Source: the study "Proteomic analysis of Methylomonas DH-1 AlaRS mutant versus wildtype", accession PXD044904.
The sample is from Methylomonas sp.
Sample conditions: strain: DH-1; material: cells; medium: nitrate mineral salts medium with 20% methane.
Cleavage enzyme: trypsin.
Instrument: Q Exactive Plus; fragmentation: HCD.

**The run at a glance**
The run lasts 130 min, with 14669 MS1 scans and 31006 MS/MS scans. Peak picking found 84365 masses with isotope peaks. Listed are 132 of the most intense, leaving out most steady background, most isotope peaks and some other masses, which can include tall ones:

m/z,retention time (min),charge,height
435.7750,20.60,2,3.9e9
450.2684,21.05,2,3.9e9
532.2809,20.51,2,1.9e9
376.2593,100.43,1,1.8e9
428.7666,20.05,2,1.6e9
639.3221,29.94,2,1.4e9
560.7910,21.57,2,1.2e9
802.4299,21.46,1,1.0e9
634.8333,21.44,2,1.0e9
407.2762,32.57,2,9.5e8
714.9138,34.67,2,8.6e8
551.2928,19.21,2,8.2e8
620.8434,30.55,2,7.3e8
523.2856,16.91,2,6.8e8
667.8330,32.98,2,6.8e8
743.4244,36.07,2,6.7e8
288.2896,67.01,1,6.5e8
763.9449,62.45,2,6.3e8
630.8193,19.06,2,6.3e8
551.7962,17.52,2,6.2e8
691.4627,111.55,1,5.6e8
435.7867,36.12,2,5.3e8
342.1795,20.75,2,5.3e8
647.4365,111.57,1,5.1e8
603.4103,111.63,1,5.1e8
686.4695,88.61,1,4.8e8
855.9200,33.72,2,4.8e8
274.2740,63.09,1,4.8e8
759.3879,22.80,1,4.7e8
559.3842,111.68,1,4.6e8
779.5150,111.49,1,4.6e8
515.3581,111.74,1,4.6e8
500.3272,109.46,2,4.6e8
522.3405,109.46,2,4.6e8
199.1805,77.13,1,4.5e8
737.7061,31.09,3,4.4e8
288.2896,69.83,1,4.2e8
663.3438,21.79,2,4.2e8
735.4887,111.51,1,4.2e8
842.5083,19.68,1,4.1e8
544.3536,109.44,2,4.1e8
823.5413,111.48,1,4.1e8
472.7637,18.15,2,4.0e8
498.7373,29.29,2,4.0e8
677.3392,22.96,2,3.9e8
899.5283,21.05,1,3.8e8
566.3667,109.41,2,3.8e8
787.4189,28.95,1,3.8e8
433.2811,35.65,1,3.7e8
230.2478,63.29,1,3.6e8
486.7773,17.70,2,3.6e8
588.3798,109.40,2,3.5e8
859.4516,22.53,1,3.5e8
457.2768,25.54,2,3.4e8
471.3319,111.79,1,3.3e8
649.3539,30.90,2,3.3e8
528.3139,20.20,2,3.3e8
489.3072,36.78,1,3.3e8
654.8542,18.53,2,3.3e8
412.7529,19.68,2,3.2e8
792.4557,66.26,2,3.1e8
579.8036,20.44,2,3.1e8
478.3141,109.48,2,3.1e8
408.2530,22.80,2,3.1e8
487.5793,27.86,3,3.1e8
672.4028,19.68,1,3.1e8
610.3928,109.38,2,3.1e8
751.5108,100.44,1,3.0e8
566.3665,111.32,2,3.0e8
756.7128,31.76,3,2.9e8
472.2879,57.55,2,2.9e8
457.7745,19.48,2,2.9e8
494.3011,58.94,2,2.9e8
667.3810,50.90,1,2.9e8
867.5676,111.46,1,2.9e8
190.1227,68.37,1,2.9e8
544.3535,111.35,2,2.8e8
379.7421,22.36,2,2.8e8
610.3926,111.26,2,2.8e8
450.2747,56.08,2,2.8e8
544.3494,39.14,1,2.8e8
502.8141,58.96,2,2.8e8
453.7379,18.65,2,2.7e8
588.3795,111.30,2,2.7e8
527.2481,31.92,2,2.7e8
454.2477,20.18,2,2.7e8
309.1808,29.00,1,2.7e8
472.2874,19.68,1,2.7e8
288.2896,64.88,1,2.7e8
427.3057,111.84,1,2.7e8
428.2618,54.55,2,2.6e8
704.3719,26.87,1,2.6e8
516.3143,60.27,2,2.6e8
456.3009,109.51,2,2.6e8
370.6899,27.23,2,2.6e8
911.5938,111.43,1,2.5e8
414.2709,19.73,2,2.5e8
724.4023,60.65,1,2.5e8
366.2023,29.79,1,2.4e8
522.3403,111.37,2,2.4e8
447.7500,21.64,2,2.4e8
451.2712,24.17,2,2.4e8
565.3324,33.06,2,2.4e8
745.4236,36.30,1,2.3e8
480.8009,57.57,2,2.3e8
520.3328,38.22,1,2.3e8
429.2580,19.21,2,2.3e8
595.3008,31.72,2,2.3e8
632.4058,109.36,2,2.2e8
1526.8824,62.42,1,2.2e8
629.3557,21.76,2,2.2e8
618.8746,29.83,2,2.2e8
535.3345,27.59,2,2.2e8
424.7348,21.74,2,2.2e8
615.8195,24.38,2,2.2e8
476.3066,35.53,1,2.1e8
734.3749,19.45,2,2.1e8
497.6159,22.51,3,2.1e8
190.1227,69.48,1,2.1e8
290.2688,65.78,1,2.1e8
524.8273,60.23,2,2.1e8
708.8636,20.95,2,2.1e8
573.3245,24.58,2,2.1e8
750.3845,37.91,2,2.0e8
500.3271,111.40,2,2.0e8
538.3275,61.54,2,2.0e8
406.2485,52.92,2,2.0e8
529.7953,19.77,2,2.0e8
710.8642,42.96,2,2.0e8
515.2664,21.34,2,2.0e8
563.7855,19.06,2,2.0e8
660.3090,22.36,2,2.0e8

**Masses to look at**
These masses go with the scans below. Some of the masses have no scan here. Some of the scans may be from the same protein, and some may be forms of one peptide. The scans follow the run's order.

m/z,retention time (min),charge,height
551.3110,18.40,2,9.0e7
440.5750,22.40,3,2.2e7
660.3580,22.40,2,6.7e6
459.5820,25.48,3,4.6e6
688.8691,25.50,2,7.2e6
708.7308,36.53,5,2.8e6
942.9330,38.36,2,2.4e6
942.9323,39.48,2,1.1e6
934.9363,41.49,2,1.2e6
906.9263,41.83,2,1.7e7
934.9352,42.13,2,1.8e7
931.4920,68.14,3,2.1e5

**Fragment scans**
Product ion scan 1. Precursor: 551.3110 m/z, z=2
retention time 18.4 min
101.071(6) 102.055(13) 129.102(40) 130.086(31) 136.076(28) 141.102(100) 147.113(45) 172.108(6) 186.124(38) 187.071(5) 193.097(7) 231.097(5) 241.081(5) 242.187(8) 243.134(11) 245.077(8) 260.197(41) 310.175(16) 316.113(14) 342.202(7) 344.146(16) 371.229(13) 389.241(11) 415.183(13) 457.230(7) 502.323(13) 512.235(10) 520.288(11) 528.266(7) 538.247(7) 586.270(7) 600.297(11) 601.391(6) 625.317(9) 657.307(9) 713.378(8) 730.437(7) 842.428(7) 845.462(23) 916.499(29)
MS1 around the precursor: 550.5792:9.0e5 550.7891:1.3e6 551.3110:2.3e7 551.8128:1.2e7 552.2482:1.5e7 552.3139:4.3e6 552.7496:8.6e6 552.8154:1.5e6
Best candidate: [Carbamidomethyl]-KADEVLELK
Certainty: fair
Other candidates: K[Carbamidomethyl]ADEVLELK (speculative)
Positional isomers that this scan does not fully resolve.
Source protein: Glutamine synthetase (glnA, A0A291ILR8, Methylomonas koyamae)
Labelled peaks, taking the likeliest candidate: 147.113 y1, 260.197 y2, 129.102 y1-H2O, 186.124 b1, 130.086 y1-NH3, 916.499 y8, 845.462 y7, 344.146 internal-DEV, 316.113 internal-ADE, 502.323 y4, 415.183 internal-ADEV, 371.229 y3-H2O, 102.055 immonium E, 600.297 b5, 243.134 internal-LE, 389.241 y3, 245.077 internal-DE, 242.187 y2-H2O, 713.378 b6, 342.202 internal-EVL, 842.428 b7, 730.437 y6, 457.230 internal-DEVL, 601.391 y5, 187.071 internal-AD

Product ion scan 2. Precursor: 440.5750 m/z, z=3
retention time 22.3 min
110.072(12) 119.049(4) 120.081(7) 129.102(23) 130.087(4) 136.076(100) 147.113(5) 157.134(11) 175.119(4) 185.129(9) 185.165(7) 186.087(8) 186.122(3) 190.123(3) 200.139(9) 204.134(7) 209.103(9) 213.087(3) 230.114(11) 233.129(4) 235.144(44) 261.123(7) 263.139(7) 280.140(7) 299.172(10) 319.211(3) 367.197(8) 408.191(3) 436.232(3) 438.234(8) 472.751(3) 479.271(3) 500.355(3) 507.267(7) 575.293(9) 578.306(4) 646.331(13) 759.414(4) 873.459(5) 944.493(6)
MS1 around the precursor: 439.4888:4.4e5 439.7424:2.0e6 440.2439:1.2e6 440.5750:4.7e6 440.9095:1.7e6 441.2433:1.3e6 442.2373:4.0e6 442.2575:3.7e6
Best candidate: YVIANIAHAYGK
Certainty: firm
Other candidates: none found
Source protein: Glutamine synthetase (glnA, A0A291ILR8, Methylomonas koyamae)
Labelled peaks: 136.076 immonium Y, 235.144 a2, 129.102 y1-H2O, 646.331 y6, 110.072 immonium H, 157.134 internal-IA-CO, 299.172 internal-IAN, 209.103 internal-AH, 575.293 y5, 185.129 internal-IA, 186.087 internal-AN, 438.234 y4, 367.197 y3, 263.139 b2, 204.134 y2, 280.140 internal-AHA, 944.493 y9, 873.459 y8, 147.113 y1, 130.087 y1-NH3, 578.306 b11-H2O++, 759.414 y7, 436.232 internal-NIAH, 472.751 y9++, 186.122 y2-H2O

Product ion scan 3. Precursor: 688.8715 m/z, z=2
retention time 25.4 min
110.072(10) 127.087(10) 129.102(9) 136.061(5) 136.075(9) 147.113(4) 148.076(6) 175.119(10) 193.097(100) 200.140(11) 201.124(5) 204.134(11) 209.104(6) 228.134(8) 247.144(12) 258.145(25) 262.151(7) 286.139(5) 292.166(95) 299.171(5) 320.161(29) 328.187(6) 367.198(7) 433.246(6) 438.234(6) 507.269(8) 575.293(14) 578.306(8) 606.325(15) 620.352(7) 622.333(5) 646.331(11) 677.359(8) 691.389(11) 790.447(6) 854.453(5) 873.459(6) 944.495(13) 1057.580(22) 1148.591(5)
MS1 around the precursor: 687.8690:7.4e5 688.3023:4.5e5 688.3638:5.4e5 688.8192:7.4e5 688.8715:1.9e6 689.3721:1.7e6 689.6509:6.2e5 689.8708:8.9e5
Relative to scan 2, this peptide measures about 57.03 Da heavier. Shared peaks include scan 2's y1, y2, y3, y4, y5, y6, y8 and y9. Shifted by that mass: scan 2's b2 to 320.161.
Best candidate: [Carbamidomethyl]-YVIANIAHAYGK
Certainty: fair
Other candidates: none found
Source protein: Glutamine synthetase (glnA, A0A291ILR8, Methylomonas koyamae), if the peptide is right
Labelled peaks: 193.097 a1, 292.166 a2, 320.161 b2, 1057.580 y10, 575.293 y5, 944.495 y9, 200.140 internal-NI-CO, 646.331 y6, 204.134 y2, 110.072 immonium H, 129.102 y1-H2O, 136.075 immonium Y, 228.134 internal-NI, 578.306 b10-H2O++, 367.198 y3, 438.234 y4, 873.459 y8, 433.246 b3, 209.104 internal-AH, 299.171 internal-IAN, 147.113 y1

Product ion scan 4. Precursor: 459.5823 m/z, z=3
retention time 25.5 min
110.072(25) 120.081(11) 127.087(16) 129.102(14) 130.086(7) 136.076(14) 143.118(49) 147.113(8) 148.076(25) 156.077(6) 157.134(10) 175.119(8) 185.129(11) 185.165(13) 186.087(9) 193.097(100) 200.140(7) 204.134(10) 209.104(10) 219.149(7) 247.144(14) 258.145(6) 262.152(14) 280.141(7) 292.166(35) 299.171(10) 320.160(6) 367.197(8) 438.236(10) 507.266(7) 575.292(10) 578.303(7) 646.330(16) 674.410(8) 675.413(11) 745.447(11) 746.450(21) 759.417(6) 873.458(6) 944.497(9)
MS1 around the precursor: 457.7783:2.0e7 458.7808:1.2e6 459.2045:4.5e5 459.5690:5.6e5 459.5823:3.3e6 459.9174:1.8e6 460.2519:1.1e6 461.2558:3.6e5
Compared with scan 2, this peptide measures about 57.02 Da heavier. Recurring here: that scan's y2, y3, y4, y5, y6, y7, y8 and y9. Moved by the same mass: scan 2's b2 to 320.160.
Best candidate: [Carbamidomethyl]-YVIANIAHAYGK
Certainty: fair
Other candidates: none found
Source protein: Glutamine synthetase (glnA, A0A291ILR8, Methylomonas koyamae), if the peptide is right
Labelled peaks: 193.097 a1, 292.166 a2, 110.072 immonium H, 646.330 y6, 136.076 immonium Y, 129.102 y1-H2O, 185.129 internal-IA, 575.292 y5, 438.236 y4, 157.134 internal-IA-CO, 204.134 y2, 209.104 internal-AH, 299.171 internal-IAN, 186.087 internal-AN, 944.497 y9, 147.113 y1, 367.197 y3, 280.141 internal-AHA, 130.086 y1-NH3, 578.303 b10-H2O++, 320.160 b2, 873.458 y8, 759.417 y7

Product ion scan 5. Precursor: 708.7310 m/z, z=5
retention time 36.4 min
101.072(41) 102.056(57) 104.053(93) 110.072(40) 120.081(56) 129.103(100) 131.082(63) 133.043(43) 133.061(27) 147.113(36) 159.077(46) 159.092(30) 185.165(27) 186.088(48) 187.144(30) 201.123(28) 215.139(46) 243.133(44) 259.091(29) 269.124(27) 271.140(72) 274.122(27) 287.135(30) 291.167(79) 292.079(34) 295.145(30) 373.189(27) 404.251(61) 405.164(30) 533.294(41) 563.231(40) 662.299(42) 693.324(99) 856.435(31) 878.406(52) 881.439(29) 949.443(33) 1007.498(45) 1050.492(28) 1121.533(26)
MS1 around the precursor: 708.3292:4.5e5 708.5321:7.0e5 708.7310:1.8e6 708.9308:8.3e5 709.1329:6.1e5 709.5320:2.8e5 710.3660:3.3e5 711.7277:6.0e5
Best candidate: SAMC[Carbamidomethyl]LVLEEMGQTVEVHHHEVATAGQC[Carbamidomethyl]EIGSK at M+2
Certainty: good
Other candidates: none found
Source protein: Glutamine synthetase (glnA, A0A291ILR8, Methylomonas koyamae)
Labelled peaks: 129.103 y1-H2O, 693.324 y6, 104.053 immonium M, 291.167 y3, 131.082 a2, 404.251 y4, 102.056 immonium E, 878.406 y8, 186.088 internal-GQ, 159.077 b2, 215.139 internal-LE-CO, 243.133 internal-LE, 133.043 immonium C(cam), 662.299 b6, 101.072 immonium Q, 533.294 y5, 563.231 b5, 110.072 immonium H, 147.113 y1, 292.079 internal-MC[Carbamidomethyl], 949.443 y9, 287.135 internal-GQT, 405.164 internal-MC[Carbamidomethyl]L, 259.091 internal-EE, 201.123 internal-TV, 1050.492 y10, 274.122 internal-C[Carbamidomethyl]L, 269.124 internal-GQT-H2O, 373.189 internal-C[Carbamidomethyl]LV, 1121.533 y11

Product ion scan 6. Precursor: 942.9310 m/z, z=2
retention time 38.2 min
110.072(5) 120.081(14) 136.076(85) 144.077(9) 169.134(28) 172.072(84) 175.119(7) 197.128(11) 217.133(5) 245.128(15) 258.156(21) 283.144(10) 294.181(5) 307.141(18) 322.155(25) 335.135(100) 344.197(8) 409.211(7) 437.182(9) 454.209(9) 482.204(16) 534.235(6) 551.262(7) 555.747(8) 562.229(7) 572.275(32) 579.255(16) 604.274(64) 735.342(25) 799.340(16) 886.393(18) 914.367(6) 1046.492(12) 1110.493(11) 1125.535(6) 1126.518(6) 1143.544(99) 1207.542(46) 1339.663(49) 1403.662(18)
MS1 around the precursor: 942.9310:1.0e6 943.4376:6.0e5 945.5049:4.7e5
Best candidate: [Carbamidomethyl]-GGYFPVPPVDSFQDM[Oxidation]R
Certainty: fair
Other candidates: none found
Source protein: Glutamine synthetase (glnA, A0A291ILR8, Methylomonas koyamae), if the peptide is right
Labelled peaks: 335.135 b3, 1143.544 y10-CH4SO, 136.076 immonium Y, 172.072 b2, 604.274 y10++, 1339.663 y12-CH4SO, 1207.542 y10, 572.275 y10-CH4SO++, 169.134 internal-PV-CO, 322.155 y2, 735.342 y6-CH4SO, 258.156 y2-CH4SO, 307.141 a3, 1403.662 y12, 579.255 b5, 482.204 b4, 799.340 y6, 245.128 internal-FP, 120.081 immonium F, 1046.492 y9-CH4SO, 197.128 internal-PV, 1110.493 y9, 144.077 a2, 437.182 y3, 454.209 a4, 555.747 y9++, 344.197 internal-FPV, 551.262 a5, 409.211 internal-PPVD, 175.119 y1, 914.367 y7, 294.181 internal-PVP, 217.133 internal-FP-CO

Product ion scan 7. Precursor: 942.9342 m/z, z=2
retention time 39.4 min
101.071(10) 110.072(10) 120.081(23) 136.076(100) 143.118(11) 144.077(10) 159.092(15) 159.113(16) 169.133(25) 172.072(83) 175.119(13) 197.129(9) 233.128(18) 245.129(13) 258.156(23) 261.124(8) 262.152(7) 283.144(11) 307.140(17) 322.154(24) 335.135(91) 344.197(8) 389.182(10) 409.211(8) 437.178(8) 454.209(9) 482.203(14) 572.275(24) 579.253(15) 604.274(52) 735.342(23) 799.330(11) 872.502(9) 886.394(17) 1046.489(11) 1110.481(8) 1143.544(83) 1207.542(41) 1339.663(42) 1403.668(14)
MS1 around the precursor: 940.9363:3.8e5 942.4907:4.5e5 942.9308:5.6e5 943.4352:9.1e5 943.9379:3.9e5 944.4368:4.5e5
Best candidate: [Carbamidomethyl]-GGYFPVPPVDSFQDM[Oxidation]R
Certainty: fair
Other candidates: none found
Source protein: Glutamine synthetase (glnA, A0A291ILR8, Methylomonas koyamae), if the peptide is right
Labelled peaks: 136.076 immonium Y, 335.135 b3, 1143.544 y10-CH4SO, 172.072 b2, 604.274 y10++, 1339.663 y12-CH4SO, 1207.542 y10, 169.133 internal-PV-CO, 572.275 y10-CH4SO++, 322.154 y2, 258.156 y2-CH4SO, 735.342 y6-CH4SO, 120.081 immonium F, 307.140 a3, 579.253 b5, 482.203 b4, 1403.668 y12, 175.119 y1, 245.129 internal-FP, 1046.489 y9-CH4SO, 101.071 immonium Q, 144.077 a2, 197.129 internal-PV, 454.209 a4, 409.211 internal-PPVD, 437.178 y3, 1110.481 y9, 344.197 internal-FPV

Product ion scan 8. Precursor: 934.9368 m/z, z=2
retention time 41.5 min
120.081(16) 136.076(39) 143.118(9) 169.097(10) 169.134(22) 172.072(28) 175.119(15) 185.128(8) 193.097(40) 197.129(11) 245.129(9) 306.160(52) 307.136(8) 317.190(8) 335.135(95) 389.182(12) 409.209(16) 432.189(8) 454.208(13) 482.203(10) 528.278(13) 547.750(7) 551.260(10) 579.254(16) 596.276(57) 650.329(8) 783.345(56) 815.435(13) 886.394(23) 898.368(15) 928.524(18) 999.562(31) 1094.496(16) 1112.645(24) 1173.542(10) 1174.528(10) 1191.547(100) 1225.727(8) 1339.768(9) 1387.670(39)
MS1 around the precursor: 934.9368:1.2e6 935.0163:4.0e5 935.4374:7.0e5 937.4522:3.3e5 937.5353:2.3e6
Best candidate: [Carbamidomethyl]-GGYFPVPPVDSFQDMR
Certainty: fair
Other candidates: none found
Source protein: Glutamine synthetase (glnA, A0A291ILR8, Methylomonas koyamae), if the peptide is right
Labelled peaks: 1191.547 y10, 335.135 b3, 596.276 y10++, 783.345 y6, 306.160 y2, 136.076 immonium Y, 1387.670 y12, 172.072 b2, 169.134 internal-PV-CO, 579.254 b5, 1094.496 y9, 120.081 immonium F, 409.209 internal-PPVD, 175.119 y1, 898.368 y7, 454.208 a4, 197.129 internal-PV, 482.203 b4, 1174.528 y10-NH3, 551.260 a5, 245.129 internal-FP, 547.750 y9++

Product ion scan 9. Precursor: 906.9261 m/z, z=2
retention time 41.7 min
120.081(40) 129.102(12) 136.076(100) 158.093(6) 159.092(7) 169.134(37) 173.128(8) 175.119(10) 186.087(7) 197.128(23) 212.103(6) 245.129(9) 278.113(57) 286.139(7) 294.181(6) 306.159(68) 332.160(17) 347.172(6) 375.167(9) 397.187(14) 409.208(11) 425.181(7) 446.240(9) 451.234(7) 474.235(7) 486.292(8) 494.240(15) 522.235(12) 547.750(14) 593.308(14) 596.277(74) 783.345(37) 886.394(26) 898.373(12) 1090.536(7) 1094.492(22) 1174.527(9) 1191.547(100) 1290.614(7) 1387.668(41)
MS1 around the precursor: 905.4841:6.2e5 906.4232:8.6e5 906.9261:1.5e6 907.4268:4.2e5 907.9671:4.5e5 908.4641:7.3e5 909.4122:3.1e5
Best candidate: GGYFPVPPVDSFQDMR at M+1
Certainty: firm
Other candidates: none found
Source protein: Glutamine synthetase (glnA, A0A291ILR8, Methylomonas koyamae)
Labelled peaks: 136.076 immonium Y, 1191.547 y10, 596.277 y10++, 306.159 y2, 278.113 b3, 1387.668 y12, 120.081 immonium F, 783.345 y6, 169.134 internal-PV-CO, 197.128 internal-PV, 1094.492 y9, 494.240 a5, 547.750 y9++, 397.187 a4, 898.373 y7, 522.235 b5, 409.208 internal-PPVD, 175.119 y1, 1174.527 y10-NH3, 245.129 internal-FP, 1290.614 y11, 425.181 b4, 158.093 y1-NH3, 294.181 internal-PVP

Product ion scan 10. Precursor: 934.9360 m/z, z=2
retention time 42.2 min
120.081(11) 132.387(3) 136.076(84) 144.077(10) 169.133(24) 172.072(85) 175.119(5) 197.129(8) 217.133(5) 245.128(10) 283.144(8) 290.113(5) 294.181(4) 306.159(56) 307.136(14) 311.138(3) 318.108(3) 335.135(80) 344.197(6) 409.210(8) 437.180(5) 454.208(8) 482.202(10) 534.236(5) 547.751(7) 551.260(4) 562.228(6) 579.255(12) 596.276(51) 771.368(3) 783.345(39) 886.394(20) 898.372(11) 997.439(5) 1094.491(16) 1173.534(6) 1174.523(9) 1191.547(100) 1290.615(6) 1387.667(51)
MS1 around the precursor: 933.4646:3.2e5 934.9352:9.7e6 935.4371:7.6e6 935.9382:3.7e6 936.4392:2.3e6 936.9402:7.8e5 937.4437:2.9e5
Best candidate: [Carbamidomethyl]-GGYFPVPPVDSFQDMR
Certainty: fair
Other candidates: none found
Source protein: Glutamine synthetase (glnA, A0A291ILR8, Methylomonas koyamae), if the peptide is right
Labelled peaks: 1191.547 y10, 172.072 b2, 136.076 immonium Y, 335.135 b3, 306.159 y2, 596.276 y10++, 1387.667 y12, 783.345 y6, 169.133 internal-PV-CO, 1094.491 y9, 307.136 a3, 579.255 b5, 120.081 immonium F, 898.372 y7, 482.202 b4, 245.128 internal-FP, 144.077 a2, 1174.523 y10-NH3, 283.144 internal-YF-CO, 409.210 internal-PPVD, 454.208 a4, 197.129 internal-PV, 547.751 y9++, 344.197 internal-FPV, 1173.534 y10-H2O, 1290.615 y11, 217.133 internal-FP-CO, 175.119 y1, 997.439 y8, 551.260 a5, 294.181 internal-PVP, 311.138 internal-YF

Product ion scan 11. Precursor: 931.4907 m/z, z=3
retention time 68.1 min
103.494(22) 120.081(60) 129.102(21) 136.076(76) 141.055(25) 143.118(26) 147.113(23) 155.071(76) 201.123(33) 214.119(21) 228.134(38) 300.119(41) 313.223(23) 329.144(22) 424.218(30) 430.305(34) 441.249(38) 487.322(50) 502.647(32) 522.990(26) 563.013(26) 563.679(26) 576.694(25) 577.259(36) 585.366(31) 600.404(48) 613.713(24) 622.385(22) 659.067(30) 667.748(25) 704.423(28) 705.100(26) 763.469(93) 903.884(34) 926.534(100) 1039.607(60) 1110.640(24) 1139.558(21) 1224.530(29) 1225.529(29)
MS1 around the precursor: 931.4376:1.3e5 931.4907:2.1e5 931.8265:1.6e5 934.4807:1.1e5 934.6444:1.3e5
Best candidate: GGVN[Deamidated]LFTGNLYGGLSETALYYIGGIIK at M+1
Certainty: tentative
Other candidates: GGVNLFTGN[Deamidated]LYGGLSETALYYIGGIIK at M+1 (tentative)
Source protein: Glutamine synthetase (glnA, A0A291ILR8, Methylomonas koyamae)
Labelled peaks, taking the likeliest candidate: 926.534 y8, 763.469 y7, 136.076 immonium Y, 120.081 immonium F, 1039.607 y9, 487.322 y5, 600.404 y6, 228.134 internal-NL, 430.305 y4, 201.123 internal-LS, 424.218 b5-H2O, 1110.640 y10, 147.113 y1, 329.144 b4, 129.102 y1-H2O, 214.119 b3

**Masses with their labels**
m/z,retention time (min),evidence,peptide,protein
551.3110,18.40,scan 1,[Carbamidomethyl]-KADEVLELK (site uncertain),glnA
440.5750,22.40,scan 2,YVIANIAHAYGK,glnA
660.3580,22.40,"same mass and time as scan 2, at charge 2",YVIANIAHAYGK,glnA
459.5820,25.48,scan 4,[Carbamidomethyl]-YVIANIAHAYGK (uncertain),"glnA, if the peptide is right"
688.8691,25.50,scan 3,[Carbamidomethyl]-YVIANIAHAYGK (uncertain),"glnA, if the peptide is right"
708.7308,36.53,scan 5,SAMC[Carbamidomethyl]LVLEEMGQTVEVHHHEVATAGQC[Carbamidomethyl]EIGSK at M+2,glnA
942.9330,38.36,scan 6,[Carbamidomethyl]-GGYFPVPPVDSFQDM[Oxidation]R (uncertain),"glnA, if the peptide is right"
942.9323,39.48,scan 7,[Carbamidomethyl]-GGYFPVPPVDSFQDM[Oxidation]R (uncertain),"glnA, if the peptide is right"
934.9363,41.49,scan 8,[Carbamidomethyl]-GGYFPVPPVDSFQDMR (uncertain),"glnA, if the peptide is right"
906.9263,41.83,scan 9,GGYFPVPPVDSFQDMR at M+1,glnA
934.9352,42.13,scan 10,[Carbamidomethyl]-GGYFPVPPVDSFQDMR (uncertain),"glnA, if the peptide is right"
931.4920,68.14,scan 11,GGVN[Deamidated]LFTGNLYGGLSETALYYIGGIIK at M+1 (uncertain),glnA

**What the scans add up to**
- Scans 1, 2, 5, 9 and 11: 5 peptides of Glutamine synthetase (glnA, A0A291ILR8, Methylomonas koyamae). These scans cover residues 178-225, 232-252 and 278-304 of its 469 residues. Scans 3, 4, 6, 7, 8 and 10 may belong here too.